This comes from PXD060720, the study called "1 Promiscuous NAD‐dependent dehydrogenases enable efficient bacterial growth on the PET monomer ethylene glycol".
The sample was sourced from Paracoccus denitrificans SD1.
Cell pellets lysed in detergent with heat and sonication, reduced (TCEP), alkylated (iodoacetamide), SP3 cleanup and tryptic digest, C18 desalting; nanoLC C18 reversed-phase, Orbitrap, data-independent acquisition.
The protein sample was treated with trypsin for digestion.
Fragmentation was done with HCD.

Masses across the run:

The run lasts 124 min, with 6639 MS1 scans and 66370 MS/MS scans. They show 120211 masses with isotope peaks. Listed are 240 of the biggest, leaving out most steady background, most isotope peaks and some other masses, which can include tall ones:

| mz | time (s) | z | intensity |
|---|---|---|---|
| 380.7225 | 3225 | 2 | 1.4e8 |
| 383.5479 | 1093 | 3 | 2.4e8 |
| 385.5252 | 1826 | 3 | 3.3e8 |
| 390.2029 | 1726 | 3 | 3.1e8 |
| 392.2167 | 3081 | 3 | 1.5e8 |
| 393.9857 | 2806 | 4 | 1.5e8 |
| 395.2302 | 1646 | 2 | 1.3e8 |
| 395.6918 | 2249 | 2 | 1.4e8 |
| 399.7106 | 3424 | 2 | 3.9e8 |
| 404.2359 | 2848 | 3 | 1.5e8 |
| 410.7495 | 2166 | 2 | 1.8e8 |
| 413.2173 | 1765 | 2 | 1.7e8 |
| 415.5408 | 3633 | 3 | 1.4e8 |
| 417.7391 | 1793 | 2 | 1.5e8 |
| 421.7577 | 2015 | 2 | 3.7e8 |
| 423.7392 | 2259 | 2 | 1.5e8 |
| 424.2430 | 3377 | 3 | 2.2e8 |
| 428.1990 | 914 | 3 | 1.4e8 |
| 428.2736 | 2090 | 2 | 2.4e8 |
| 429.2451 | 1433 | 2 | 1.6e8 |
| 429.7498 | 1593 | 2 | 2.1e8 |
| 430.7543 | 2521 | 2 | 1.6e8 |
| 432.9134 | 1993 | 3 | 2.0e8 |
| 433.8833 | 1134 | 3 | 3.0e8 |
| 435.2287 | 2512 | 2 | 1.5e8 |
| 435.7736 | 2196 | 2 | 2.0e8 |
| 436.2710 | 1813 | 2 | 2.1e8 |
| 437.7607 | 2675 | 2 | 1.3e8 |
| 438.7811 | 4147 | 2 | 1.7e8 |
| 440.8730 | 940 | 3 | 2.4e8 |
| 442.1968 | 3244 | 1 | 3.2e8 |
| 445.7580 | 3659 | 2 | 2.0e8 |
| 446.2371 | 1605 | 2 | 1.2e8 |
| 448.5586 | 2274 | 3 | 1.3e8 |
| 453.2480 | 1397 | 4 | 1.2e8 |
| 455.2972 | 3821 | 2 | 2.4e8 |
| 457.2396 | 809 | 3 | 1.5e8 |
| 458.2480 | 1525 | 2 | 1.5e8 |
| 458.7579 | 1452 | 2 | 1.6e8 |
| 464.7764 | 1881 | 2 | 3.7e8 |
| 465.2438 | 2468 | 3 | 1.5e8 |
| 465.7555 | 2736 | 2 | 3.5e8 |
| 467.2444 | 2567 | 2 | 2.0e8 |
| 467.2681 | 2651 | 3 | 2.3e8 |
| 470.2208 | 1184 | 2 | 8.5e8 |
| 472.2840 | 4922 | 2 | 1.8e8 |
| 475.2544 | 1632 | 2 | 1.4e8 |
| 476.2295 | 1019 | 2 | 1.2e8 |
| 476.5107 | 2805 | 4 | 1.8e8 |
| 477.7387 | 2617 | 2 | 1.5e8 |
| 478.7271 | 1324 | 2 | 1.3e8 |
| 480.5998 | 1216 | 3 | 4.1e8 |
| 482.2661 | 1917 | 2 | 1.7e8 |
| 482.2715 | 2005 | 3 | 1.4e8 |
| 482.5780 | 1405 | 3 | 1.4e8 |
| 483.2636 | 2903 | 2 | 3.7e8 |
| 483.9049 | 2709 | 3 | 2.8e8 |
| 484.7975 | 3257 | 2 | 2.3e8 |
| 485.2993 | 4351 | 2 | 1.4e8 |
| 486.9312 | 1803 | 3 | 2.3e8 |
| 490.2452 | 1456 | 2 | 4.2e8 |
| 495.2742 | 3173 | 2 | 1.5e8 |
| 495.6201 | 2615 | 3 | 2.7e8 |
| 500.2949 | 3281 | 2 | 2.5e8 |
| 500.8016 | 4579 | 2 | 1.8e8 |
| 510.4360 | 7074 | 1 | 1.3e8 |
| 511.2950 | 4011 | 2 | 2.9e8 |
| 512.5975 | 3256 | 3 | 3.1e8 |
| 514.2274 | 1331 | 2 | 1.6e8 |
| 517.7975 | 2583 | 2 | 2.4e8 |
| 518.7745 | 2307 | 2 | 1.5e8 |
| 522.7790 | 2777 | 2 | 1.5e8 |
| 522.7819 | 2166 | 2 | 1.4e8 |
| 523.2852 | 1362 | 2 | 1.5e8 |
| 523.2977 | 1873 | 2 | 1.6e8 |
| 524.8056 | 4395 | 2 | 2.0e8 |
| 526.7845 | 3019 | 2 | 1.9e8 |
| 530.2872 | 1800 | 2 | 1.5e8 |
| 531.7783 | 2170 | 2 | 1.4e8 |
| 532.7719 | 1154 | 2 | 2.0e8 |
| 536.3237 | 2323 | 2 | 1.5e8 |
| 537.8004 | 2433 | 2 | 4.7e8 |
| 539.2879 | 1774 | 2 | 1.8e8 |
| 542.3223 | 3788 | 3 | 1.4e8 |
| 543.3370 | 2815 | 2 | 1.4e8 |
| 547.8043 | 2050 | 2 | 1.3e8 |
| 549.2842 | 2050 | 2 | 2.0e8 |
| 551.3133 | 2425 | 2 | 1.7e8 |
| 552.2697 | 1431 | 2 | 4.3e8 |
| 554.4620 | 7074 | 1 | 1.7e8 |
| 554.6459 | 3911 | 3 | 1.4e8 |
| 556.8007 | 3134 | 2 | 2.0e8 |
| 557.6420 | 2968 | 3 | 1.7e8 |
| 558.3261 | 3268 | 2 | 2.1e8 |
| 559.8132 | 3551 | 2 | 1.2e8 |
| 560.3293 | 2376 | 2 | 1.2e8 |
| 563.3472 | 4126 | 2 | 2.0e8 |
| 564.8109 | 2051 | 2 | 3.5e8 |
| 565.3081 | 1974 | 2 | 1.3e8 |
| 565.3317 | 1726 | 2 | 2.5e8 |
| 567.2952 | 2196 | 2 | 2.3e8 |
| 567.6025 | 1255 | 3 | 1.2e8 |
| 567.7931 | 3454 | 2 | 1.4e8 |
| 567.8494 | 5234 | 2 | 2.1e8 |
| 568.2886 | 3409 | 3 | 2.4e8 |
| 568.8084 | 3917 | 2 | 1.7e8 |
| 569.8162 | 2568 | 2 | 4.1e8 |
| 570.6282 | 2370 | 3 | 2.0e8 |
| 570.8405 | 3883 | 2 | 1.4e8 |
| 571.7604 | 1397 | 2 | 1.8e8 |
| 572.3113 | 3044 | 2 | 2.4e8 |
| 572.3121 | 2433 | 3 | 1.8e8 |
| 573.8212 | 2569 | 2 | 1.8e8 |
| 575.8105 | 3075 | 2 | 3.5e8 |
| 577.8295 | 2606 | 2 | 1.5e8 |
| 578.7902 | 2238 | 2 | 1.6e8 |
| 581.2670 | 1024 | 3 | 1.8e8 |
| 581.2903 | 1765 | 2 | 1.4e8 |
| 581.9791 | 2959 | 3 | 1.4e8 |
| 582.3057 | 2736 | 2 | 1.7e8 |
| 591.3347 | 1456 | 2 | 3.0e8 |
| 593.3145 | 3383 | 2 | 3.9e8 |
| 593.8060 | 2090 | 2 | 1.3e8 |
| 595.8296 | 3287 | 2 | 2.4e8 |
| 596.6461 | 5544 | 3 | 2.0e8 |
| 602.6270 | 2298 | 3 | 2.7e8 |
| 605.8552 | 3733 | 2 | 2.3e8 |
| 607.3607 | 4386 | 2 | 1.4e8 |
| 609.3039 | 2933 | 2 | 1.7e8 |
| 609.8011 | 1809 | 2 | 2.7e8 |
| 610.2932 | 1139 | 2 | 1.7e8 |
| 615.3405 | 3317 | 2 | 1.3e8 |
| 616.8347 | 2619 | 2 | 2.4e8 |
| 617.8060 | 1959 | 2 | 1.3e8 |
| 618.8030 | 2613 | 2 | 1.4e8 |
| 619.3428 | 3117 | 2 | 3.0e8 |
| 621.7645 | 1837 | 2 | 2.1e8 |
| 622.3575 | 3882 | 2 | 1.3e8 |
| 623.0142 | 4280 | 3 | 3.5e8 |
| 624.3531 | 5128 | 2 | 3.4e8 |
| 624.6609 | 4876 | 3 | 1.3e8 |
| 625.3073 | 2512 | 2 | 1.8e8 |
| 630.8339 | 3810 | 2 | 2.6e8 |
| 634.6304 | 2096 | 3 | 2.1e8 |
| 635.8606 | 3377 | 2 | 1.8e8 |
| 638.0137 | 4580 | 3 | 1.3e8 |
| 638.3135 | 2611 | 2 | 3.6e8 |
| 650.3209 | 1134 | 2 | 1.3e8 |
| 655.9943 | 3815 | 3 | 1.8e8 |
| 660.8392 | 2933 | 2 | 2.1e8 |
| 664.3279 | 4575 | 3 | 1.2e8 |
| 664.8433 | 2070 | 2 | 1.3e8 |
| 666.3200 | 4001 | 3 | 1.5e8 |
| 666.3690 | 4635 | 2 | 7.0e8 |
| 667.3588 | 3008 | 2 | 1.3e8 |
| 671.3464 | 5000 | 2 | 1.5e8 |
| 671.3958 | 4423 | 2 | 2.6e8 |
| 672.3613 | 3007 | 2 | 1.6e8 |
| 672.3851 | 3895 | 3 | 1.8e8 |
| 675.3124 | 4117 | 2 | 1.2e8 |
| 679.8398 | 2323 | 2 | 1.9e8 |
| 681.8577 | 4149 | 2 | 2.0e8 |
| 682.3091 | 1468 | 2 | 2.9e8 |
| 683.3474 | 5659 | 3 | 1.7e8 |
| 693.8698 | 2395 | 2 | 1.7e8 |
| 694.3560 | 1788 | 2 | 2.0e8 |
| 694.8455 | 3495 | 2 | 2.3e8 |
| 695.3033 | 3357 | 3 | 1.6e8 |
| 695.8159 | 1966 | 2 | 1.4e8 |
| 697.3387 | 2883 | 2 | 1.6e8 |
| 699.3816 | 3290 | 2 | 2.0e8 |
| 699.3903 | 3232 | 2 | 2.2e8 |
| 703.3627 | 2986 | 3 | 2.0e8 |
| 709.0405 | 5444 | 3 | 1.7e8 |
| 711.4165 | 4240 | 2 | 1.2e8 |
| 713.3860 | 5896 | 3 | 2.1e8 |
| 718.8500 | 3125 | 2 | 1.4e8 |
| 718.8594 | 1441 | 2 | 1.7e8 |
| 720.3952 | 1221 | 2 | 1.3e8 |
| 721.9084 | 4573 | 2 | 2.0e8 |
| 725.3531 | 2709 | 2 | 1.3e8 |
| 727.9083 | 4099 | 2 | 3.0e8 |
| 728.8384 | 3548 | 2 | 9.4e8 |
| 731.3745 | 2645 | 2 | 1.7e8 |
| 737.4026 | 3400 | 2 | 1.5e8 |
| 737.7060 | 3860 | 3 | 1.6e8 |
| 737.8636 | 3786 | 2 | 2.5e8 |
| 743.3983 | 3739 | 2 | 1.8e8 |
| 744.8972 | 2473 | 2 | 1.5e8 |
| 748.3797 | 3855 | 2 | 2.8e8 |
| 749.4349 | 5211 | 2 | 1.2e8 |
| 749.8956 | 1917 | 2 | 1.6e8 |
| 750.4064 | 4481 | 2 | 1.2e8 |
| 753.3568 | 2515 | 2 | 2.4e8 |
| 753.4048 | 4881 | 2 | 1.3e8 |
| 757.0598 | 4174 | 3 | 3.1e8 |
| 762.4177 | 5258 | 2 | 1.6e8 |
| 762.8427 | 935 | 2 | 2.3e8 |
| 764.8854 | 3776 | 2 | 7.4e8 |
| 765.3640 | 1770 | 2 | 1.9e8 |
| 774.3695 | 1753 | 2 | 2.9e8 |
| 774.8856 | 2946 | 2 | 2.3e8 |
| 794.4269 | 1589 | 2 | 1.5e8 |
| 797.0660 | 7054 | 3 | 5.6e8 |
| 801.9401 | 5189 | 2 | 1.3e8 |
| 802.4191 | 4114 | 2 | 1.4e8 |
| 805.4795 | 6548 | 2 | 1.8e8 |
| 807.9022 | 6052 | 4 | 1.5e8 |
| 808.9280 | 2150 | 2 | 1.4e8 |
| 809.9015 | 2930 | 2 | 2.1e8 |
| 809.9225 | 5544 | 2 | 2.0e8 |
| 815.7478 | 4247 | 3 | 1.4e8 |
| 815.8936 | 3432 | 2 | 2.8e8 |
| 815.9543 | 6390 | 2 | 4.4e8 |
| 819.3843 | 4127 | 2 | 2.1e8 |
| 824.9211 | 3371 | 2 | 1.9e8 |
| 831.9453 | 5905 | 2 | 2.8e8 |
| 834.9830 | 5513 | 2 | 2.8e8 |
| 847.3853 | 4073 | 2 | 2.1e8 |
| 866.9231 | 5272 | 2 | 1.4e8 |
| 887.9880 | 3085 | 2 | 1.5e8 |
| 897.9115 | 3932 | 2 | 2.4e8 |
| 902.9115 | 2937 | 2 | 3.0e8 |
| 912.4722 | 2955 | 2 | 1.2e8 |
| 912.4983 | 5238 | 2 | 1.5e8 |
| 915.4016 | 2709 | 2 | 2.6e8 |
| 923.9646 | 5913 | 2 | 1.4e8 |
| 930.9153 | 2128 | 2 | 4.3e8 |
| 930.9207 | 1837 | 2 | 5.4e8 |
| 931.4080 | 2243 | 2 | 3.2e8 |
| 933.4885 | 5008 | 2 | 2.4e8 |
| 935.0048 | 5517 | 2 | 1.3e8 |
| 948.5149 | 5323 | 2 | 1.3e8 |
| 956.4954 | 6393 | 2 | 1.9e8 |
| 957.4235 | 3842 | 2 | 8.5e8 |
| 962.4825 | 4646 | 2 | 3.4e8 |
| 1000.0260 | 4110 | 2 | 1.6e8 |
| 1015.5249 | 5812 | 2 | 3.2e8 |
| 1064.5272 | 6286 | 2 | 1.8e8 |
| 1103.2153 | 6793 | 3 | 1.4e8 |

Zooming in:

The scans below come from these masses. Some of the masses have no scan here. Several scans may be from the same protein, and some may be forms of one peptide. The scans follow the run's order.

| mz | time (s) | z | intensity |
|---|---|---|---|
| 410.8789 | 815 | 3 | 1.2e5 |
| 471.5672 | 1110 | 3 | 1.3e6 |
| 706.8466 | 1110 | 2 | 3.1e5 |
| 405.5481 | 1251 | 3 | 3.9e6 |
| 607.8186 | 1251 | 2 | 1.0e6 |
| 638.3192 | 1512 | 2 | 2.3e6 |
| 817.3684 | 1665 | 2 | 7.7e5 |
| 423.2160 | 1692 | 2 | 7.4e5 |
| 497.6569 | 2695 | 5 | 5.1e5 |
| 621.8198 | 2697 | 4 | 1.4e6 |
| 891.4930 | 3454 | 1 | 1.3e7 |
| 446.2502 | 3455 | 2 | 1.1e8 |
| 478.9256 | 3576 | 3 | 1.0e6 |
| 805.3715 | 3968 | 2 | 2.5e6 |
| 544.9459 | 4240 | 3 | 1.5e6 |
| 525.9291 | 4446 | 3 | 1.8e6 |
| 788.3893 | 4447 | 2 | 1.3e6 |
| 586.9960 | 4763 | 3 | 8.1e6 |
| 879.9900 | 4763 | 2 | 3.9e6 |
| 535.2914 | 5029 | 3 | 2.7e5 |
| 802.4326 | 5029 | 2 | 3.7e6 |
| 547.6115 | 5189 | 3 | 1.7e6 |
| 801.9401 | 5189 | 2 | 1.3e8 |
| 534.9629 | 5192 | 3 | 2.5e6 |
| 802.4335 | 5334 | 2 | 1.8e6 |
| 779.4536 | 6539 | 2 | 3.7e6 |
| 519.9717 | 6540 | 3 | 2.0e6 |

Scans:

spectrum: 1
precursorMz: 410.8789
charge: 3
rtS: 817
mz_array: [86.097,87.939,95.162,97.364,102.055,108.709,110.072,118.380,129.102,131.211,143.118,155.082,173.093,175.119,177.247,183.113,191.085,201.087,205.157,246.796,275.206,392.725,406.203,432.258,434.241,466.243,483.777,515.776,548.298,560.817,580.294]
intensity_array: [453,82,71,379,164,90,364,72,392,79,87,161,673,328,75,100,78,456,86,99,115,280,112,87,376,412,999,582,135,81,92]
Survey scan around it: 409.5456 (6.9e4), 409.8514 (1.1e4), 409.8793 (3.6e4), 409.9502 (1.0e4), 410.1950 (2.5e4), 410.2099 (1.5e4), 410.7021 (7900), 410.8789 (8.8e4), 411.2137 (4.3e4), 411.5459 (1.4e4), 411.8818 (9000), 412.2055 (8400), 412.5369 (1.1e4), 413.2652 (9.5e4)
Rank 1: AEVM[Oxidation]AVGERPR, probability 99%
Ions assigned: 175.119 [y1+]; 392.725 [y7++]; 466.243 [y8++]; 515.776 [y9++]; 580.294 [y10++]; 201.087 [b2+]; 434.241 [y8-CH4SO++]; 483.777 [y9-CH4SO++]; 548.298 [y10-CH4SO++]; 173.093 [a2+]; 102.055 [immonium E]

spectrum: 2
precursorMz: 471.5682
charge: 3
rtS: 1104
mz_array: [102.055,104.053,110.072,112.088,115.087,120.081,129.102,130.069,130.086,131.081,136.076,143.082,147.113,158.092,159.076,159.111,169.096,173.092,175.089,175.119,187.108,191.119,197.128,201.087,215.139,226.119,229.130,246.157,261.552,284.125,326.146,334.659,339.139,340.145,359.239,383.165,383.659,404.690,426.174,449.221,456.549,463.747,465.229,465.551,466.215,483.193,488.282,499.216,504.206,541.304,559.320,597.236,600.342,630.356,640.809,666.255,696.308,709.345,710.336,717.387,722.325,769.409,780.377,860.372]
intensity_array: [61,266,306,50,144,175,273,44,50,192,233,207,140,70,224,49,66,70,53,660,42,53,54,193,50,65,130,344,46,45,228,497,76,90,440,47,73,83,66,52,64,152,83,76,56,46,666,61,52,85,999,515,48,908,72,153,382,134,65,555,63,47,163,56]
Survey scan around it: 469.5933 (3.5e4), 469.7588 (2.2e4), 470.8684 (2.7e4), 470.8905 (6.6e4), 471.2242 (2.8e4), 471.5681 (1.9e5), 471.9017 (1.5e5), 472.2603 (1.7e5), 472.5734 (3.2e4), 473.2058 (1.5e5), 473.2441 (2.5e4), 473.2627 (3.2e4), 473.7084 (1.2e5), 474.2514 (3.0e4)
Rank 1: GGSHSGNVSAAELAR, probability 99%
Ions assigned: 175.119 [y1+]; 246.157 [y2+]; 359.239 [y3+]; 488.282 [y4+]; 559.320 [y5+]; 630.356 [y6+]; 717.387 [y7+]; 339.139 [b4+]; 426.174 [b5+]; 483.193 [b6+]; 597.236 [b7+]; 696.308 [b8+]; 158.092 [y1-NH3+]; 229.130 [y2-NH3+]; 541.304 [y5-H2O+]; 340.145 [b8-NH3++]; 383.165 [b9-H2O++]; 383.659 [b9-NH3++]; 115.087 [internal AA-CO]; 131.081 [internal SA-CO]; 143.082 [internal AA]; 159.076 [internal SA]; 159.111 [internal VS-CO]; 169.096 [internal VS-H2O]; 173.092 [internal AE-CO]; 187.108 [internal VS]; 201.087 [internal AE]; 102.055 [immonium E]; 110.072 [immonium H]; 112.088 [immonium R-NH3]

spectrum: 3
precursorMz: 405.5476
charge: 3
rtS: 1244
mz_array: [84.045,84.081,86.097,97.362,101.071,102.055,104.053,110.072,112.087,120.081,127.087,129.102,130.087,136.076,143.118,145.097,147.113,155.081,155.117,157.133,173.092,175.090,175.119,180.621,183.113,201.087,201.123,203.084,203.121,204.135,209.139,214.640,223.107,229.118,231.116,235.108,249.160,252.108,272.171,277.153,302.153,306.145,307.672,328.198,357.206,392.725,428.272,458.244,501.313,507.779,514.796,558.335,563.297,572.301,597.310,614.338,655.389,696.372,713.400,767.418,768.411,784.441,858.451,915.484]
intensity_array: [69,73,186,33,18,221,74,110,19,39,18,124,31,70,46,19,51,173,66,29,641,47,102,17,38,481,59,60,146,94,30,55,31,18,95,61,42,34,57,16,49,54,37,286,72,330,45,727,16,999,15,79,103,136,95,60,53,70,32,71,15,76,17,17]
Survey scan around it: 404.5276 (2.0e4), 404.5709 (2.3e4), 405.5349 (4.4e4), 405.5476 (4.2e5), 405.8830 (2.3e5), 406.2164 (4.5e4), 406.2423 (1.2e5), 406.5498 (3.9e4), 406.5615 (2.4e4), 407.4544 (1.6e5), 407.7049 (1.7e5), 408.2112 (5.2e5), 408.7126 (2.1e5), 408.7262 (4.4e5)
Against scan 1, the neutral mass is about 15.99 Da lighter. The peaks in common include scan 1's b2+, y1+ and y7++. Moved by the same mass, divided by the ion's charge: scan 1's y8++ to 458.244, y9++ to 507.779, y10++ to 572.301.
Rank 1: AEVMAVGERPR, probability 99%
Ions assigned: 175.119 [y1+]; 272.171 [y2+]; 428.272 [y3+]; 214.640 [y3++]; 614.338 [y5+]; 307.672 [y5++]; 713.400 [y6+]; 357.206 [y6++]; 784.441 [y7+]; 392.725 [y7++]; 915.484 [y8+]; 458.244 [y8++]; 507.779 [y9++]; 572.301 [y10++]; 201.087 [b2+]; 597.310 [y5-NH3+]; 696.372 [y6-NH3+]; 767.418 [y7-NH3+]; 563.297 [y10-H2O++]; 173.092 [a2+]; 175.090 [internal MA-CO]; 201.123 [internal EV-CO]; 203.084 [internal MA]; 203.121 [internal VM-CO]; 229.118 [internal EV]; 231.116 [internal VM]; 302.153 [internal VMA]; 84.045 [immonium E-H2O]; 102.055 [immonium E]; 104.053 [immonium M]; 112.087 [immonium R-NH3]

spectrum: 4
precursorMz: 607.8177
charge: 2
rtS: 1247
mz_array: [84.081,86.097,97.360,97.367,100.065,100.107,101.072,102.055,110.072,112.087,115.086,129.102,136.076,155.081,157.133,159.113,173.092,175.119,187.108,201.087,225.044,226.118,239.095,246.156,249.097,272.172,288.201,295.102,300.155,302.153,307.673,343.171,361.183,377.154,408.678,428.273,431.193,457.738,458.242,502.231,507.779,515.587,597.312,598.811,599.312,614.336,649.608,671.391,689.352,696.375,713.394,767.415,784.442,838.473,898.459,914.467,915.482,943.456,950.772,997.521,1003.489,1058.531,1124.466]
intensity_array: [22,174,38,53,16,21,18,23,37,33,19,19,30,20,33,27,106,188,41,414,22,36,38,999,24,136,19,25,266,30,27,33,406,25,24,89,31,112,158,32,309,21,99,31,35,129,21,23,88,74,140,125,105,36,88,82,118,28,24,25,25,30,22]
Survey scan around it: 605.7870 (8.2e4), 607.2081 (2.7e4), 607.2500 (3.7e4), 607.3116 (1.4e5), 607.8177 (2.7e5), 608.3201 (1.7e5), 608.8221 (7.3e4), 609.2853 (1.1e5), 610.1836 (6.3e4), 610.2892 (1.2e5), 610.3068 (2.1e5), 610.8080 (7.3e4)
Same neutral mass as scan 3, in a different charge state and at about the same time. Recurring here: scan 3's y3+, y5+, y5++, y6+, y7+, y8+, y8++ and y9++.
Rank 1: AEVMAVGERPR, probability 99%
Ions assigned: 175.119 [y1+]; 272.172 [y2+]; 428.273 [y3+]; 614.336 [y5+]; 307.673 [y5++]; 713.394 [y6+]; 784.442 [y7+]; 915.482 [y8+]; 458.242 [y8++]; 507.779 [y9++]; 201.087 [b2+]; 300.155 [b3+]; 431.193 [b4+]; 502.231 [b5+]; 943.456 [b9+]; 597.312 [y5-NH3+]; 696.375 [y6-NH3+]; 767.415 [y7-NH3+]; 898.459 [y8-NH3+]; 997.521 [y9-NH3+]; 173.092 [a2+]; 598.811 [parent-H2O++]; 599.312 [parent-NH3++]; 302.153 [internal VMA]; 343.171 [internal GER]; 102.055 [immonium E]; 112.087 [immonium R-NH3]

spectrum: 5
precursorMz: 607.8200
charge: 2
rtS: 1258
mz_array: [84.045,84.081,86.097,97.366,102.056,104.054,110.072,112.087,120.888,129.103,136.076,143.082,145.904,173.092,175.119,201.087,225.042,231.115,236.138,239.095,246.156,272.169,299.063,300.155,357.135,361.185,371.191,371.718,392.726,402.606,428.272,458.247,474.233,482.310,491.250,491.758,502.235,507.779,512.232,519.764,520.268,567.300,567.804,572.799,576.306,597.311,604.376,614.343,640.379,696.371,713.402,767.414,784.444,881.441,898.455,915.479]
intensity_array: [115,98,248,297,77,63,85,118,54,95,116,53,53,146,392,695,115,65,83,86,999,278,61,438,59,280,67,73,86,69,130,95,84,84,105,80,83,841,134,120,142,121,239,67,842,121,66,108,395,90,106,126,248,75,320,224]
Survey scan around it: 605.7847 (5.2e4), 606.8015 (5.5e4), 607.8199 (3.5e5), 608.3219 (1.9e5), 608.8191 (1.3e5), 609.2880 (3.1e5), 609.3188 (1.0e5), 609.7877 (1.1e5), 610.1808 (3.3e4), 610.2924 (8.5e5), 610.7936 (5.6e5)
Same neutral mass as scan 3, in a different charge state and at about the same time. Recurring here: that scan's y3+, y5+, y6+, y7+, y7++, y8+, y8++ and y9++.
Rank 1: AEVMAVGERPR, probability 99%
Ions assigned: 175.119 [y1+]; 272.169 [y2+]; 428.272 [y3+]; 614.343 [y5+]; 713.402 [y6+]; 784.444 [y7+]; 392.726 [y7++]; 915.479 [y8+]; 458.247 [y8++]; 507.779 [y9++]; 201.087 [b2+]; 300.155 [b3+]; 502.235 [b5+]; 597.311 [y5-NH3+]; 696.371 [y6-NH3+]; 767.414 [y7-NH3+]; 898.455 [y8-NH3+]; 173.092 [a2+]; 231.115 [internal VM]; 84.045 [immonium E-H2O]; 102.056 [immonium E]; 104.054 [immonium M]; 112.087 [immonium R-NH3]

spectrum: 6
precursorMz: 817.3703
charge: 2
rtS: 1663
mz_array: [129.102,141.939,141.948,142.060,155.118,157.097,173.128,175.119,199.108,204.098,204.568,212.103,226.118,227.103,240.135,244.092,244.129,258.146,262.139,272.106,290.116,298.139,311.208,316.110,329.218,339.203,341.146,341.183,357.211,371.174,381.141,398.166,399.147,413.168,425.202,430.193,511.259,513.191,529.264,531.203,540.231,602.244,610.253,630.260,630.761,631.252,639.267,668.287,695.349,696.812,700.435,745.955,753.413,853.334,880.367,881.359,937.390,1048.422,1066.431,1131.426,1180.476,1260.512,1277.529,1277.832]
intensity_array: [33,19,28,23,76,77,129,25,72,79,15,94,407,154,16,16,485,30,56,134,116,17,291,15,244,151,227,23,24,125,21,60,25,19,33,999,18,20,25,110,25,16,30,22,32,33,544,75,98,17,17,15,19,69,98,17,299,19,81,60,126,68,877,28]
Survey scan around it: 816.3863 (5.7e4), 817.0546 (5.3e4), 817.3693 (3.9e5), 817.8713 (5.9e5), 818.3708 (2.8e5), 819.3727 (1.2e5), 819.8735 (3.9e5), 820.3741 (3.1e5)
Rank 1: VGSIPNEGPDQDYDK, probability 99%
Ions assigned: 262.139 [y2+]; 425.202 [y3+]; 540.231 [y4+]; 668.287 [y5+]; 880.367 [y7+]; 937.390 [y8+]; 1066.431 [y9+]; 1180.476 [y10+]; 1277.529 [y11+]; 639.267 [y11++]; 157.097 [b2+]; 244.129 [b3+]; 357.211 [b4+]; 1048.422 [y9-H2O+]; 1260.512 [y11-NH3+]; 630.260 [y11-H2O++]; 226.118 [b3-H2O+]; 339.203 [b4-H2O+]; 129.102 [a2+]; 329.218 [a4+]; 212.103 [internal PN]; 240.135 [internal GSI-H2O]; 244.092 [internal NE]; 258.146 [internal GSI]; 341.146 [internal PNE]; 398.166 [internal PNEG]; 630.761 [y11-H2O++ 13C]

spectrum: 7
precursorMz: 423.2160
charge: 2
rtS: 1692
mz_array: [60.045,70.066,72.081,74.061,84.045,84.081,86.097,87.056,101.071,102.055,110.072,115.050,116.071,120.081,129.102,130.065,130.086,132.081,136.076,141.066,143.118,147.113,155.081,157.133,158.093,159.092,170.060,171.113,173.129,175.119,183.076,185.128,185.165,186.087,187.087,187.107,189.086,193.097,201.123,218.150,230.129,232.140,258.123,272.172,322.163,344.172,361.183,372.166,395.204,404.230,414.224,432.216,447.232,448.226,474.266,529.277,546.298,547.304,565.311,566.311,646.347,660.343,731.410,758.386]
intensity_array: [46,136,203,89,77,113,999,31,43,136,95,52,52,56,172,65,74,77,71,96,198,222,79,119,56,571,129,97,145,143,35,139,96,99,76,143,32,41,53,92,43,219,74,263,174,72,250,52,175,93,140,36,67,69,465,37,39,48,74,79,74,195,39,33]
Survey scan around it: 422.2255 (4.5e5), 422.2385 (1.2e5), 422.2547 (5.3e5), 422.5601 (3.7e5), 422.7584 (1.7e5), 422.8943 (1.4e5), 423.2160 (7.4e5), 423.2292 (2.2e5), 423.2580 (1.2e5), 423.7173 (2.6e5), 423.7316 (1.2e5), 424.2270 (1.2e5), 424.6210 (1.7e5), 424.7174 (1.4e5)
Rank 1: GGAWIEGR, probability 99%
Ions assigned: 175.119 [y1+]; 232.140 [y2+]; 361.183 [y3+]; 474.266 [y4+]; 660.343 [y5+]; 115.050 [b2+]; 186.087 [b3+]; 372.166 [b4+]; 322.163 [y5-NH3++]; 87.056 [a2+]; 158.093 [a3+]; 344.172 [a4+]; 230.129 [internal AW-CO]; 258.123 [internal AW]; 84.045 [immonium E-H2O]; 86.097 [immonium L/I]; 102.055 [immonium E]; 159.092 [immonium W]

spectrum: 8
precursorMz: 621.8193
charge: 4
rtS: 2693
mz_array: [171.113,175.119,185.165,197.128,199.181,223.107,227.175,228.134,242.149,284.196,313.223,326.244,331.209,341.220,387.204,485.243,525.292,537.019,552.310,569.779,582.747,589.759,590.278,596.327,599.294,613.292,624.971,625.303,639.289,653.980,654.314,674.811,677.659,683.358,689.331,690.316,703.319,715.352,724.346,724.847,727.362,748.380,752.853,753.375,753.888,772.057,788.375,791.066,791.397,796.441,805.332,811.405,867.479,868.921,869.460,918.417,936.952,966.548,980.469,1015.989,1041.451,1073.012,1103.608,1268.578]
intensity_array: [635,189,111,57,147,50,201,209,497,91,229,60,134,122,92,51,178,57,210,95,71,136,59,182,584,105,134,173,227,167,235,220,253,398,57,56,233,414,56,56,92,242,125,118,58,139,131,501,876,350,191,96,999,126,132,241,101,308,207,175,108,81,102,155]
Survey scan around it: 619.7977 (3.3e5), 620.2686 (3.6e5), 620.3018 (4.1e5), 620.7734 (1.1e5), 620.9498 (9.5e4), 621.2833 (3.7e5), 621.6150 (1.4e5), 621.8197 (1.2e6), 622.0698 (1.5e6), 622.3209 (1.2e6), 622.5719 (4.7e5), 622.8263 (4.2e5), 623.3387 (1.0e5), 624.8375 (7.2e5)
Rank 1: LGAVLASHDDTTAEHVALSAGHGVR, probability 99%
Ions assigned: 175.119 [y1+]; 331.209 [y3+]; 525.292 [y5+]; 596.327 [y6+]; 683.358 [y7+]; 796.441 [y8+]; 867.479 [y9+]; 966.548 [y10+]; 1103.608 [y11+]; 552.310 [y11++]; 936.952 [y18++]; 624.971 [y18+++]; 980.469 [y19++]; 653.980 [y19+++]; 1015.989 [y20++]; 677.659 [y20+++]; 715.352 [y21+++]; 748.380 [y22+++]; 772.057 [y23+++]; 791.066 [y24+++]; 171.113 [b2+]; 242.149 [b3+]; 341.220 [b4+]; 313.223 [a4+]; 228.134 [internal GAV]; 284.196 [internal AVL]; 625.303 [y18+++ 13C]; 654.314 [y19+++ 13C]; 791.397 [y24+++ 13C]
Likely also present: LLVIDGEEEAR/2 at m/z 622.33, with 227.175 [b2+]; 326.244 [b3+]; 805.332 [y7+]; 869.460 [b8+]; 918.417 [y8+]

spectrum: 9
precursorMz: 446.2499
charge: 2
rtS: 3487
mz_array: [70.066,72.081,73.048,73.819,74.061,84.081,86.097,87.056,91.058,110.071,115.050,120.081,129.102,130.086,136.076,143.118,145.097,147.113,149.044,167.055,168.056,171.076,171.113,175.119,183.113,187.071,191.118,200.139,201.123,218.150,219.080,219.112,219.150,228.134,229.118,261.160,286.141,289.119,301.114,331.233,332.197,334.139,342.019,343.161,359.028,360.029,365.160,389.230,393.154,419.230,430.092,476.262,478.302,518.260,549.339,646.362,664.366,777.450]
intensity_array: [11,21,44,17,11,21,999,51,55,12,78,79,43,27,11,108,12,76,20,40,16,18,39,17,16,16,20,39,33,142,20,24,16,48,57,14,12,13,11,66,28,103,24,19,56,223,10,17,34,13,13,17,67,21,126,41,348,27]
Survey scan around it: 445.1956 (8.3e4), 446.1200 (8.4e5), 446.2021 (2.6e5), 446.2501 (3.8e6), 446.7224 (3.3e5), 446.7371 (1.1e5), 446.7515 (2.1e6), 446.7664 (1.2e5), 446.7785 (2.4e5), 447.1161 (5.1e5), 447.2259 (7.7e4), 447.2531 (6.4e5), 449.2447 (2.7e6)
Rank 1: GGLDAFLAK, probability 99%
Ions assigned: 147.113 [y1+]; 218.150 [y2+]; 331.233 [y3+]; 478.302 [y4+]; 549.339 [y5+]; 664.366 [y6+]; 777.450 [y7+]; 389.230 [y7++]; 115.050 [b2+]; 228.134 [b3+]; 343.161 [b4+]; 129.102 [y1-H2O+]; 130.086 [y1-NH3+]; 201.123 [y2-NH3+]; 87.056 [a2+]; 200.139 [a3+]; 143.118 [internal GL-CO]; 171.113 [internal GL]; 187.071 [internal DA]; 191.118 [internal AF-CO]; 219.112 [internal AF]; 229.118 [internal LD]; 261.160 [internal FL]; 286.141 [internal GLD]; 332.197 [internal AFL]; 334.139 [internal DAF]; 84.081 [immonium K-NH3]; 86.097 [immonium L/I]; 120.081 [immonium F]

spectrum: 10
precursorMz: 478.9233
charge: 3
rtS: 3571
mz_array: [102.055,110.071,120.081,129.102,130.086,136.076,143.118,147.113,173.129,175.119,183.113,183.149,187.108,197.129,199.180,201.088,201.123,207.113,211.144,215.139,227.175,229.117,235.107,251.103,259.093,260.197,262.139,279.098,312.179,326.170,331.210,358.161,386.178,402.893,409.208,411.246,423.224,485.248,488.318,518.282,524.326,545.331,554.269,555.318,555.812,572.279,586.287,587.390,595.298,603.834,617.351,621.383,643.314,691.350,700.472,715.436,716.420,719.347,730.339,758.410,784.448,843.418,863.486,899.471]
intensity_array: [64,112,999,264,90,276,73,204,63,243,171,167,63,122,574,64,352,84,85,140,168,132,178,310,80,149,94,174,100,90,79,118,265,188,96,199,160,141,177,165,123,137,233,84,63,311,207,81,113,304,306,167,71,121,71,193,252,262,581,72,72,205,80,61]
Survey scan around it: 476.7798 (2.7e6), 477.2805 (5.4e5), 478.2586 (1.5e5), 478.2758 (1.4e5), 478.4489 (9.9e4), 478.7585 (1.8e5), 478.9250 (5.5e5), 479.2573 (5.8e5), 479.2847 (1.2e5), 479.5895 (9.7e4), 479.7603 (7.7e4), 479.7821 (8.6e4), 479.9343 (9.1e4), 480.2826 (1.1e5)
Rank 1: RGGDVSFVVEELK, probability 99%
Ions assigned: 147.113 [y1+]; 260.197 [y2+]; 518.282 [y4+]; 617.351 [y5+]; 716.420 [y6+]; 863.486 [y7+]; 386.178 [b4+]; 485.248 [b5+]; 572.279 [b6+]; 719.347 [b7+]; 129.102 [y1-H2O+]; 130.086 [y1-NH3+]; 554.269 [b6-H2O+]; 899.471 [b9-H2O+]; 691.350 [a7+]; 358.161 [internal VEE]; 102.055 [immonium E]; 120.081 [immonium F]
Likely also present: EELVSILR/2 at m/z 479.78, with 175.119 [y1+]; 259.093 [b2+]; 488.318 [y4+]; 587.390 [y5+]; 700.472 [y6+]; 784.448 [b7+]

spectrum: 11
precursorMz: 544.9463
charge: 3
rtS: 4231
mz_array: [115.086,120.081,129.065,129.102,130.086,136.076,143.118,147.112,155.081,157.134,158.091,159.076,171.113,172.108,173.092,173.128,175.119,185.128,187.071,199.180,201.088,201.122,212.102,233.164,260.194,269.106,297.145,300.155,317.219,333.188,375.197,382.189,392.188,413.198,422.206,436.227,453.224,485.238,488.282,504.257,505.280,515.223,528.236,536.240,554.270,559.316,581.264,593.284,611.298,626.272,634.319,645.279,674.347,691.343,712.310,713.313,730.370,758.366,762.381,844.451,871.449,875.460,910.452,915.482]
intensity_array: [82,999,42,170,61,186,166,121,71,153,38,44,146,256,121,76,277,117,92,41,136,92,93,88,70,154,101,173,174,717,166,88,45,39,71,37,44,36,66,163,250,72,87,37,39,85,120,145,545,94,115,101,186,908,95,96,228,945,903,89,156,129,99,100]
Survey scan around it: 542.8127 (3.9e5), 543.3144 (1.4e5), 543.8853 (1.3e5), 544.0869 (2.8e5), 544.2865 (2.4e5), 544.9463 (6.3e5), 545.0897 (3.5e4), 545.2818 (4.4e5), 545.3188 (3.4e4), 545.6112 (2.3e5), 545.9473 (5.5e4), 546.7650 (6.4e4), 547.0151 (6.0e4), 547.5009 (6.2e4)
Rank 1: HMIATGFLAGEGMGLK, probability 99%
Ions assigned: 147.112 [y1+]; 260.194 [y2+]; 317.219 [y3+]; 505.280 [y5+]; 634.319 [y6+]; 691.343 [y7+]; 762.381 [y8+]; 875.460 [y9+]; 269.106 [b2+]; 382.189 [b3+]; 453.224 [b4+]; 554.270 [b5+]; 611.298 [b6+]; 758.366 [b7+]; 871.449 [b8+]; 436.227 [b8++]; 593.284 [b12++]; 129.102 [y1-H2O+]; 130.086 [y1-NH3+]; 674.347 [y14-NH3++]; 297.145 [b6-H2O++]; 730.370 [a7+]; 129.065 [internal AG]; 143.118 [internal GL-CO]; 155.081 [internal AT-H2O]; 157.134 [internal IA-CO]; 159.076 [internal TG]; 171.113 [internal GL]; 173.092 [internal AT]; 185.128 [internal IA]; 187.071 [internal GE]; 120.081 [immonium F]

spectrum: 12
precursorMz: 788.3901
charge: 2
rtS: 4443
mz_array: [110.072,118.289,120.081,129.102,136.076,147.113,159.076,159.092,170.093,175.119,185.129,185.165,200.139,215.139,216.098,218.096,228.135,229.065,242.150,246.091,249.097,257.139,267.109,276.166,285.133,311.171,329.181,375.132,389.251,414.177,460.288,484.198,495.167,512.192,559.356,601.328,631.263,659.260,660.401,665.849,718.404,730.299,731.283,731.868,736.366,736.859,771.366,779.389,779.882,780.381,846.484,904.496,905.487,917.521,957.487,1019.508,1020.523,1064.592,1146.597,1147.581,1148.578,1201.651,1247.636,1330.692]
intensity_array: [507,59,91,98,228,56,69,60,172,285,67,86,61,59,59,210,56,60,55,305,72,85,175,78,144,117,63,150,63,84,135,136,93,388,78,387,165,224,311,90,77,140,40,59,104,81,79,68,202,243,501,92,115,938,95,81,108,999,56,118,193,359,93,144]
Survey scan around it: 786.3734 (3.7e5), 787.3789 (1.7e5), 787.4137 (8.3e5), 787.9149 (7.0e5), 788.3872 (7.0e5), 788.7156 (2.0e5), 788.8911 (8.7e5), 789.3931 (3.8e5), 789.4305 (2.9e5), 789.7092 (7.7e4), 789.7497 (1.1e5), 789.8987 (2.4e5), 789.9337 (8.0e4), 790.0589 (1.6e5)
Rank 1: NMEHFAWTVALTR, probability 99%
Ions assigned: 175.119 [y1+]; 276.166 [y2+]; 389.251 [y3+]; 460.288 [y4+]; 559.356 [y5+]; 660.401 [y6+]; 846.484 [y7+]; 917.521 [y8+]; 1064.592 [y9+]; 1201.651 [y10+]; 601.328 [y10++]; 1330.692 [y11+]; 665.849 [y11++]; 246.091 [b2+]; 375.132 [b3+]; 512.192 [b4+]; 659.260 [b5+]; 730.299 [b6+]; 229.065 [b2-NH3+]; 495.167 [b4-NH3+]; 218.096 [a2+]; 484.198 [a4+]; 631.263 [a5+]; 779.389 [parent-H2O++]; 779.882 [parent-NH3++]; 185.129 [internal AL]; 215.139 [internal LT]; 249.097 [internal EH-H2O]; 257.139 [internal HF-CO]; 267.109 [internal EH]; 285.133 [internal HF]; 414.177 [internal EHF]; 110.072 [immonium H]; 120.081 [immonium F]; 159.092 [immonium W]; 780.381 [parent-NH3++ 13C]

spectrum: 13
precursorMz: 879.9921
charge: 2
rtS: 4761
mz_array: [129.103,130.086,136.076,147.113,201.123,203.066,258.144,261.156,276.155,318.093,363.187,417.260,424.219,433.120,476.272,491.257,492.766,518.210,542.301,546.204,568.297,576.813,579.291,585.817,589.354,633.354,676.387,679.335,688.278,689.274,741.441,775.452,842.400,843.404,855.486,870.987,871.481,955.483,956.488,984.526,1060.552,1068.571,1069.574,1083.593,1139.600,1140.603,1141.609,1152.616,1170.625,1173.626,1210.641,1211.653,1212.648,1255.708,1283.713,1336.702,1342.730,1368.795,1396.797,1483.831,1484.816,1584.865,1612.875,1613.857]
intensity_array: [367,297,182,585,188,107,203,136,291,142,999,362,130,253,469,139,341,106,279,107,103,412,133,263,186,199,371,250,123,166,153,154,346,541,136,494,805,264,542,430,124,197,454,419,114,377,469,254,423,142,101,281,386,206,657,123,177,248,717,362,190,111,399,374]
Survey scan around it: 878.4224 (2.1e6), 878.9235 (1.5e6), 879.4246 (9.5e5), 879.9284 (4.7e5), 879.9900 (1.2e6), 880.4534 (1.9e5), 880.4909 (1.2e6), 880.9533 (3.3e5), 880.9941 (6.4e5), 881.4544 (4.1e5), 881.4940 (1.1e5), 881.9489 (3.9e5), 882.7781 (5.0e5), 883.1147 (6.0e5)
Rank 1: RFLPNLNEVSLLSEK, probability 99%
Ions assigned: 147.113 [y1+]; 276.155 [y2+]; 363.187 [y3+]; 476.272 [y4+]; 589.354 [y5+]; 676.387 [y6+]; 775.452 [y7+]; 1342.730 [y12+]; 417.260 [b3+]; 741.441 [b6+]; 855.486 [b7+]; 984.526 [b8+]; 492.766 [b8++]; 1083.593 [b9+]; 542.301 [b9++]; 1170.625 [b10+]; 585.817 [b10++]; 1283.713 [b11+]; 1396.797 [b12+]; 1483.831 [b13+]; 1612.875 [b14+]; 129.103 [y1-H2O+]; 130.086 [y1-NH3+]; 258.144 [y2-H2O+]; 1584.865 [y14-H2O+]; 1152.616 [b10-H2O+]; 576.813 [b10-H2O++]; 633.354 [b11-H2O++]; 1255.708 [a11+]; 1368.795 [a12+]; 870.987 [parent-H2O++]; 871.481 [parent-NH3++]; 201.123 [internal SL]
Likely also present: DSDDLAALLYTSGTTGR/2 at m/z 878.42, with 203.066 [b2+]; 318.093 [b3+]; 433.120 [b4+]; 491.257 [y5+]; 546.204 [b5+]; 679.335 [y7+]; 688.278 [b7+]; 842.400 [y8+]; 955.483 [y9+]; 1068.571 [y10+]; 1139.600 [y11+]; 1210.641 [y12+]

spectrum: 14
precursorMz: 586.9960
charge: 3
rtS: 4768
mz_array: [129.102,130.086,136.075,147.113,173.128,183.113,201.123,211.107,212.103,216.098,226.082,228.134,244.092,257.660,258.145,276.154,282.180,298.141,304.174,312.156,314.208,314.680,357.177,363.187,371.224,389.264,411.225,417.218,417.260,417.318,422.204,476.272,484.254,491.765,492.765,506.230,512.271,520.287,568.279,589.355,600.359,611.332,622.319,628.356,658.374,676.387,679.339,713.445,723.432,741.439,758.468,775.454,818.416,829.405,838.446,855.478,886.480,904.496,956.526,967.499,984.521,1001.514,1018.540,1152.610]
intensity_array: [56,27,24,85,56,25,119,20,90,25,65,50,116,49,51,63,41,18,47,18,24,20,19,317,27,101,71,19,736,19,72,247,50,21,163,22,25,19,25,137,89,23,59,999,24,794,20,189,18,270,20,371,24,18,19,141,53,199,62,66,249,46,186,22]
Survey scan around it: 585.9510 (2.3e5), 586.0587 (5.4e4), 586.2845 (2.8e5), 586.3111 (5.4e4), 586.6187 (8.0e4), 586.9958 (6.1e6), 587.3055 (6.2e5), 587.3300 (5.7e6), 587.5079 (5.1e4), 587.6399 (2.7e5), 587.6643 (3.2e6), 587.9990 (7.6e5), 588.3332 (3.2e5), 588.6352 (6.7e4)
The same neutral mass as scan 13, at another charge and at about the same time. The peaks in common include scan 13's b8++, y1+, y2+, y3+, y4+, y5+, y6+ and y7+.
Rank 1: RFLPNLNEVSLLSEK, probability 99%
Ions assigned: 147.113 [y1+]; 276.154 [y2+]; 363.187 [y3+]; 476.272 [y4+]; 589.355 [y5+]; 676.387 [y6+]; 775.454 [y7+]; 904.496 [y8+]; 1018.540 [y9+]; 304.174 [b2+]; 417.260 [b3+]; 257.660 [b4++]; 628.356 [b5+]; 314.680 [b5++]; 741.439 [b6+]; 371.224 [b6++]; 855.478 [b7+]; 984.521 [b8+]; 492.765 [b8++]; 129.102 [y1-H2O+]; 130.086 [y1-NH3+]; 258.145 [y2-H2O+]; 658.374 [y6-H2O+]; 886.480 [y8-H2O+]; 1001.514 [y9-NH3+]; 611.332 [b5-NH3+]; 723.432 [b6-H2O+]; 838.446 [b7-NH3+]; 967.499 [b8-NH3+]; 484.254 [b8-NH3++]; 1152.610 [b10-H2O+]; 389.264 [a3+]; 600.359 [a5+]; 713.445 [a6+]; 956.526 [a8+]; 173.128 [internal SL-CO]; 183.113 [internal SL-H2O]; 201.123 [internal SL]; 212.103 [internal PN]; 216.098 [internal NE-CO]; 226.082 [internal NE-H2O]; 228.134 [internal NL]; 244.092 [internal NE]; 314.208 [internal SLL]; 357.177 [internal LNE]

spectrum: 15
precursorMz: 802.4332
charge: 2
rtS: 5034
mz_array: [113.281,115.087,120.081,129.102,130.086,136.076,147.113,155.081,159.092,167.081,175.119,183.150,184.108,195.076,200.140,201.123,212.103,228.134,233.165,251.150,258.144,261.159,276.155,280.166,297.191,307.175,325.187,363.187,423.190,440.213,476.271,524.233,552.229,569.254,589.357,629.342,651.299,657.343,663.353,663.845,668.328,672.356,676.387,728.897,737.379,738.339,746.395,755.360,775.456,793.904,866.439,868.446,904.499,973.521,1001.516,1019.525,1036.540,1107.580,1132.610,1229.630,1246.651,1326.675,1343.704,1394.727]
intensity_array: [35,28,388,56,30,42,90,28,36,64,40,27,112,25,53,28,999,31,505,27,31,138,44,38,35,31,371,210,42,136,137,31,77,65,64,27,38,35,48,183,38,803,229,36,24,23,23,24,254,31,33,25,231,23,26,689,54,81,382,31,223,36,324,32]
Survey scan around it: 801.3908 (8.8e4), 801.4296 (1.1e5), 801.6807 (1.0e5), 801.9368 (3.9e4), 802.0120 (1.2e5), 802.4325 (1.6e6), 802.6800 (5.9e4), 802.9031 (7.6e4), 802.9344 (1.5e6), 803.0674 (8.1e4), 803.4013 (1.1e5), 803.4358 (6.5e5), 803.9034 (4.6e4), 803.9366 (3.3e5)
Compared with scan 14, this peptide measures about 155.11 Da lighter. Recurring here: that scan's y1+, y2+, y3+, y4+, y5+, y6+, y7+ and y8+.
Rank 1: FLPNLN[Deamidated]EVSLLSEK, probability 99%
Ions assigned: 147.113 [y1+]; 276.155 [y2+]; 363.187 [y3+]; 476.271 [y4+]; 589.357 [y5+]; 676.387 [y6+]; 775.456 [y7+]; 904.499 [y8+]; 1019.525 [y9+]; 1132.610 [y10+]; 1246.651 [y11+]; 1343.704 [y12+]; 672.356 [y12++]; 728.897 [y13++]; 261.159 [b2+]; 129.102 [y1-H2O+]; 130.086 [y1-NH3+]; 258.144 [y2-H2O+]; 1001.516 [y9-H2O+]; 1229.630 [y11-NH3+]; 1326.675 [y12-NH3+]; 663.353 [y12-H2O++]; 663.845 [y12-NH3++]; 233.165 [a2+]; 184.108 [internal PN-CO]; 200.140 [internal NL-CO]; 201.123 [internal SL]; 212.103 [internal PN]; 228.134 [internal NL]; 325.187 [internal LPN]; 440.213 [internal PNLN[Deamidated]]; 569.254 [internal PNLN[Deamidated]E]; 668.328 [internal PNLN[Deamidated]EV]; 120.081 [immonium F]

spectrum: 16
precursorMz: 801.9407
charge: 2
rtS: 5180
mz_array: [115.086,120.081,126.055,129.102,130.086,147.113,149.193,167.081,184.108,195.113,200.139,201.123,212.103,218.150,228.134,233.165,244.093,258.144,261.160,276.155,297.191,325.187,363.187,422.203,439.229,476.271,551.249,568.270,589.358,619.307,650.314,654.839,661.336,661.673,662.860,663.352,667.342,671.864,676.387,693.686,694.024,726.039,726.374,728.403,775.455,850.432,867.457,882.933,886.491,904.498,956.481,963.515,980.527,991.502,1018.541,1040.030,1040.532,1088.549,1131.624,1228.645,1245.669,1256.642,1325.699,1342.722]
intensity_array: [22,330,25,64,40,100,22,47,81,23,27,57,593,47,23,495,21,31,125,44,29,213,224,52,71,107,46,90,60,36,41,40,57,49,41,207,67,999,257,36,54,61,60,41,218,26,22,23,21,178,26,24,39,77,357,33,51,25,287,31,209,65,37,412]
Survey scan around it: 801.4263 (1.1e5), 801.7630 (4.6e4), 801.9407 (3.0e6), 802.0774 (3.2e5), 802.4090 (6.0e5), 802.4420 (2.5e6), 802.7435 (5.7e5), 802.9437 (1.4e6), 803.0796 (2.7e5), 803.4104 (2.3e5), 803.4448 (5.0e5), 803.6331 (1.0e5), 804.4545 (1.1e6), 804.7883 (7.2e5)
Compared with scan 15, this peptide measures about 0.99 Da lighter. The peaks in common include that scan's y1+, y2+, y3+, y4+, y5+, y6+, y7+ and y8+. Shifted by that mass, divided by the ion's charge: scan 15's y9+ to 1018.541, y10+ to 1131.624, y11+ to 1245.669, y12+ to 1342.722, y12++ to 671.864.
Rank 1: FLPNLNEVSLLSEK, probability 99%
Ions assigned: 147.113 [y1+]; 276.155 [y2+]; 363.187 [y3+]; 476.271 [y4+]; 589.358 [y5+]; 676.387 [y6+]; 775.455 [y7+]; 904.498 [y8+]; 1018.541 [y9+]; 1131.624 [y10+]; 1245.669 [y11+]; 1342.722 [y12+]; 671.864 [y12++]; 728.403 [y13++]; 261.160 [b2+]; 129.102 [y1-H2O+]; 130.086 [y1-NH3+]; 258.144 [y2-H2O+]; 886.491 [y8-H2O+]; 1228.645 [y11-NH3+]; 1325.699 [y12-NH3+]; 662.860 [y12-H2O++]; 663.352 [y12-NH3++]; 233.165 [a2+]; 184.108 [internal PN-CO]; 200.139 [internal NL-CO]; 201.123 [internal SL]; 212.103 [internal PN]; 228.134 [internal NL]; 244.093 [internal NE]; 325.187 [internal LPN]; 439.229 [internal PNLN]; 568.270 [internal PNLNE]; 667.342 [internal PNLNEV]; 120.081 [immonium F]

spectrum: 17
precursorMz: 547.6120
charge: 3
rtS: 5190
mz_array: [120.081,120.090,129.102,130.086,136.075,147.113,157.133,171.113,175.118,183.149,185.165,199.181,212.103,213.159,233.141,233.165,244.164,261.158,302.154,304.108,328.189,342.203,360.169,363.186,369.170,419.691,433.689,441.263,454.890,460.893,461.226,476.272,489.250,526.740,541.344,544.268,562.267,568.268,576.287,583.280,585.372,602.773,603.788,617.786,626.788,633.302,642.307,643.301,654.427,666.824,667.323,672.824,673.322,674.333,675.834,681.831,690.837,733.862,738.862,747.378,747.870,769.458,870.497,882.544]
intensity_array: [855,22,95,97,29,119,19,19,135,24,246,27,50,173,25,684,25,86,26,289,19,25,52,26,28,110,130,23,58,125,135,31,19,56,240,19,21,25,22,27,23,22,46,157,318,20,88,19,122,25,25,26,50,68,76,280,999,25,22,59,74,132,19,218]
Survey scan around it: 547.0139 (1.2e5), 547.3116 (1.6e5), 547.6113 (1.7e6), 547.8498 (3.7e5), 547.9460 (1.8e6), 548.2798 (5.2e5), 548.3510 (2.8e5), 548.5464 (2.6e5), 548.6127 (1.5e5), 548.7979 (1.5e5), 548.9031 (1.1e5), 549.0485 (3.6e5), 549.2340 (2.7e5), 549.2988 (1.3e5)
Rank 1: FLPNLNEVSLLSEK plus a calcium ion in place of two protons (+37.947 Da), site not determined, probability 40%; else none of these, probability 60%
Ions assigned: 147.113 [y1+]; 363.186 [y3+]; 476.272 [y4+]; 642.307 [y11++]; 690.837 [y12++]; 460.893 [y12+++]; 747.378 [y13++]; 261.158 [b2+]; 129.102 [y1-H2O+]; 130.086 [y1-NH3+]; 576.287 [y10-H2O++]; 633.302 [y11-H2O++]; 681.831 [y12-H2O++]; 738.862 [y13-NH3++]; 233.165 [a2+]; 212.103 [internal PN]; 120.081 [immonium F]; 461.226 [y12+++ 13C]

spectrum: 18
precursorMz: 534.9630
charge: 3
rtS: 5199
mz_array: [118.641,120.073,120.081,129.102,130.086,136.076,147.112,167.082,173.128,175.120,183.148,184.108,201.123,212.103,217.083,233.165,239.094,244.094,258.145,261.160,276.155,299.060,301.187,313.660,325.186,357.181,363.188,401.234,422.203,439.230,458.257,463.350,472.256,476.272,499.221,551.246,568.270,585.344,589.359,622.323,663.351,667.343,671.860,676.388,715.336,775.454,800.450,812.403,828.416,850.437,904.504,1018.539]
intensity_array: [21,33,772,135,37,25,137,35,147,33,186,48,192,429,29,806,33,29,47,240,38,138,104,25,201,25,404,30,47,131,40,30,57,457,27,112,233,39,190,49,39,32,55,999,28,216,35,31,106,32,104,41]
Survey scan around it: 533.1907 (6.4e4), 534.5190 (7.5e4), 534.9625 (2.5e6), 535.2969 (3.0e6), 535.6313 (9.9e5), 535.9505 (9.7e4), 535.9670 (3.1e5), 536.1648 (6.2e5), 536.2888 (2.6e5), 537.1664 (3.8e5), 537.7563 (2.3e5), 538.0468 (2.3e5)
The same neutral mass as scan 16, in a different charge state and at about the same time. Recurring here: scan 16's y3+, y4+, y5+, y6+, y7+, y8+, y9+ and y12++.
Rank 1: FLPNLNEVSLLSEK, probability 99%
Ions assigned: 147.112 [y1+]; 276.155 [y2+]; 363.188 [y3+]; 476.272 [y4+]; 589.359 [y5+]; 676.388 [y6+]; 775.454 [y7+]; 904.504 [y8+]; 1018.539 [y9+]; 671.860 [y12++]; 261.160 [b2+]; 472.256 [b4+]; 585.344 [b5+]; 828.416 [b7+]; 129.102 [y1-H2O+]; 130.086 [y1-NH3+]; 258.145 [y2-H2O+]; 458.257 [y4-H2O+]; 663.351 [y12-NH3++]; 233.165 [a2+]; 173.128 [internal SL-CO]; 184.108 [internal PN-CO]; 201.123 [internal SL]; 212.103 [internal PN]; 217.083 [internal SE]; 244.094 [internal NE]; 325.186 [internal LPN]; 439.230 [internal PNLN]; 568.270 [internal PNLNE]; 667.343 [internal PNLNEV]; 120.081 [immonium F]

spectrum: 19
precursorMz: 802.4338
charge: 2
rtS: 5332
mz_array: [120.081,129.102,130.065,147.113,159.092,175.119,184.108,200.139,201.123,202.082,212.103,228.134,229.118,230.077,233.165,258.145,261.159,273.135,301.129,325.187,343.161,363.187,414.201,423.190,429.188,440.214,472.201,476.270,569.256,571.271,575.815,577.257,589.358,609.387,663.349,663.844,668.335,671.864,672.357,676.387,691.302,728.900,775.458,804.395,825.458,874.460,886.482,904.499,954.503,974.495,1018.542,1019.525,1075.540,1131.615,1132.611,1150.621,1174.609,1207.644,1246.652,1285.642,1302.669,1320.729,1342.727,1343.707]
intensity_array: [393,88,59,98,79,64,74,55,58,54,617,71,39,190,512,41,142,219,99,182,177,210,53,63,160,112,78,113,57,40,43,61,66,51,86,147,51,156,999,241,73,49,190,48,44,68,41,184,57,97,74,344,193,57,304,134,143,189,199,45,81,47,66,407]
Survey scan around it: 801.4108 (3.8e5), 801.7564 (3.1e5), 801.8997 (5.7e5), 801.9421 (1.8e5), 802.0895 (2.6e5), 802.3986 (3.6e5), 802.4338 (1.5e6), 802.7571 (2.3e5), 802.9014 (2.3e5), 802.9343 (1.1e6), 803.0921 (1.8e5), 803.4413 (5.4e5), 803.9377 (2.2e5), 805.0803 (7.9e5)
The same precursor as scan 15, but 5 min later. Recurring here: scan 15's y7+, y8+, y9+, y10+, y11+, y12+, y12++ and y13++.
Rank 1: FLPNLN[Deamidated]EVSLLSEK, probability 90%; else FLPN[Deamidated]LNEVSLLSEK, probability 5%
Ions assigned for the leading candidate: 147.113 [y1+]; 363.187 [y3+]; 476.270 [y4+]; 589.358 [y5+]; 676.387 [y6+]; 775.458 [y7+]; 904.499 [y8+]; 1019.525 [y9+]; 1132.611 [y10+]; 1246.652 [y11+]; 1343.707 [y12+]; 672.357 [y12++]; 728.900 [y13++]; 261.159 [b2+]; 129.102 [y1-H2O+]; 258.145 [y2-H2O+]; 886.482 [y8-H2O+]; 663.349 [y12-H2O++]; 663.844 [y12-NH3++]; 233.165 [a2+]; 184.108 [internal PN-CO]; 200.139 [internal NL-CO]; 201.123 [internal SL]; 212.103 [internal PN]; 228.134 [internal NL]; 229.118 [internal LN[Deamidated]]; 325.187 [internal LPN]; 343.161 [internal NLN[Deamidated]]; 440.214 [internal PNLN[Deamidated]]; 472.201 [internal NLN[Deamidated]E]; 569.256 [internal PNLN[Deamidated]E]; 120.081 [immonium F]

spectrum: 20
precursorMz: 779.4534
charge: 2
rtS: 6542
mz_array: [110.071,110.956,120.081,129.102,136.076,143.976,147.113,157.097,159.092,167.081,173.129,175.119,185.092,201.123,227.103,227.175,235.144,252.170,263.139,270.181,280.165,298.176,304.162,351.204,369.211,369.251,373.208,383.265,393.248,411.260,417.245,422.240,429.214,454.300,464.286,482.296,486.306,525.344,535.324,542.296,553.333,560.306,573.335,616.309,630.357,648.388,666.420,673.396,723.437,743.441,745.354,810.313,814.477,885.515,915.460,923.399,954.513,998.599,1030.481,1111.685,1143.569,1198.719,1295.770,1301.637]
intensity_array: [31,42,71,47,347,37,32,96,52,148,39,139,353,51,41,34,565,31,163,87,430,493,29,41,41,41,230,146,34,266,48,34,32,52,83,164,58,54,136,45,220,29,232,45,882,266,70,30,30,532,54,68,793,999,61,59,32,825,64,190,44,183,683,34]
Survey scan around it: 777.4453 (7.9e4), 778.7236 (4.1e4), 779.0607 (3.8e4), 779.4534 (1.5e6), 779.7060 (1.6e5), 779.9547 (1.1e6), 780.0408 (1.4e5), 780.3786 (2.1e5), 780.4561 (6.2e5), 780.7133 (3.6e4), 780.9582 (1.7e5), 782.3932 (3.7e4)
Rank 1: YVPSILAAIGGVIER, probability 99%
Ions assigned: 175.119 [y1+]; 304.162 [y2+]; 417.245 [y3+]; 573.335 [y5+]; 630.357 [y6+]; 743.441 [y7+]; 814.477 [y8+]; 885.515 [y9+]; 998.599 [y10+]; 1111.685 [y11+]; 1198.719 [y12+]; 1295.770 [y13+]; 648.388 [y13++]; 263.139 [b2+]; 560.306 [b5+]; 673.396 [b6+]; 429.214 [b4-H2O+]; 542.296 [b5-H2O+]; 235.144 [a2+]; 129.102 [internal GV-CO]; 157.097 [internal GV]; 167.081 [internal PS-H2O]; 173.129 [internal SI-CO]; 185.092 [internal PS]; 201.123 [internal SI]; 227.175 [internal IL]; 270.181 [internal GVI]; 280.165 [internal PSI-H2O]; 298.176 [internal PSI]; 369.251 [internal ILAA]; 411.260 [internal PSIL]; 482.296 [internal PSILA]; 553.333 [internal PSILAA]; 136.076 [immonium Y]

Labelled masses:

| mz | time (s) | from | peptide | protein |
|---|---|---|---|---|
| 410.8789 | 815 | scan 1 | AEVM[Oxidation]AVGERPR | Vitamin B12-dependent ribonucleotide reductase (A1B0L8) |
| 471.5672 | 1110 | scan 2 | GGSHSGNVSAAELAR | Phosphonate metabolism protein PhnM (A1BAE1) |
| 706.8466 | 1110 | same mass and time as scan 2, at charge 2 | GGSHSGNVSAAELAR | Phosphonate metabolism protein PhnM (A1BAE1) |
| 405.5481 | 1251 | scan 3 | AEVMAVGERPR | Vitamin B12-dependent ribonucleotide reductase (A1B0L8) |
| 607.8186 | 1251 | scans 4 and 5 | AEVMAVGERPR | Vitamin B12-dependent ribonucleotide reductase (A1B0L8) |
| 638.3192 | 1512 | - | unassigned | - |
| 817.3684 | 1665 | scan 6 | VGSIPNEGPDQDYDK | Phosphonate metabolism protein PhnM (A1BAE1) |
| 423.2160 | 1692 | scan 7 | GGAWIEGR | Vitamin B12-dependent ribonucleotide reductase (A1B0L8) |
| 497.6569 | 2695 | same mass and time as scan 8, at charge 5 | LGAVLASHDDTTAEHVALSAGHGVR | Phosphonate metabolism protein PhnM (A1BAE1) |
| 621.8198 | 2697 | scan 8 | LGAVLASHDDTTAEHVALSAGHGVR | Phosphonate metabolism protein PhnM (A1BAE1) |
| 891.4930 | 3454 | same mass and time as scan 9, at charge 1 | GGLDAFLAK | rpmB |
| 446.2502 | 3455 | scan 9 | GGLDAFLAK | rpmB |
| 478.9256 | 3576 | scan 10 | RGGDVSFVVEELK | Vitamin B12-dependent ribonucleotide reductase (A1B0L8) |
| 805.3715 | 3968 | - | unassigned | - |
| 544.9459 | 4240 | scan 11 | HMIATGFLAGEGMGLK | Vitamin B12-dependent ribonucleotide reductase (A1B0L8) |
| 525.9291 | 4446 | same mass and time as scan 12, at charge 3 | NMEHFAWTVALTR | Vitamin B12-dependent ribonucleotide reductase (A1B0L8) |
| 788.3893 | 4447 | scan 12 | NMEHFAWTVALTR | Vitamin B12-dependent ribonucleotide reductase (A1B0L8) |
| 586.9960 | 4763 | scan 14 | RFLPNLNEVSLLSEK | rpmB |
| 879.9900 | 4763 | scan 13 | RFLPNLNEVSLLSEK | rpmB |
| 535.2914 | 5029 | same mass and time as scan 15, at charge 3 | FLPNLN[Deamidated]EVSLLSEK | rpmB |
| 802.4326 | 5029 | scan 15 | FLPNLN[Deamidated]EVSLLSEK | rpmB |
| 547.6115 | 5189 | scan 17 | FLPNLNEVSLLSEK + a calcium ion in place of two protons (+37.947 Da) (site open) (only a guess) | rpmB, if the peptide is right |
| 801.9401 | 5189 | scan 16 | FLPNLNEVSLLSEK | rpmB |
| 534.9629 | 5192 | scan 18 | FLPNLNEVSLLSEK | rpmB |
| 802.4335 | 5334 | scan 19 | FLPNLN[Deamidated]EVSLLSEK (site uncertain) | rpmB |
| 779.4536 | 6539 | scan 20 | YVPSILAAIGGVIER | Vitamin B12-dependent ribonucleotide reductase (A1B0L8) |
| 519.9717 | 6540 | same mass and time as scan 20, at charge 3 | YVPSILAAIGGVIER | Vitamin B12-dependent ribonucleotide reductase (A1B0L8) |

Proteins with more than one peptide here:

- Scans 1, 3, 4, 5, 7, 10, 11, 12 and 20: 6 peptides of Vitamin B12-dependent ribonucleotide reductase (Pden_0951, A1B0L8). These scans cover residues 632-644, 652-664, 671-709 and 714-724 of its 754 residues.
- Scans 2, 6 and 8: 3 peptides of Phosphonate metabolism protein PhnM (Pden_4421, A1BAE1). These scans cover residues 101-115, 228-252 and 283-297 of its 380 residues.
- Scans 9, 13, 14, 15, 16, 18 and 19: 3 peptides of Large ribosomal subunit protein bL28 (rpmB, A1B4S6). These scans cover residues 28-42 and 63-71 of its 91 residues. Scan 17 may belong here too.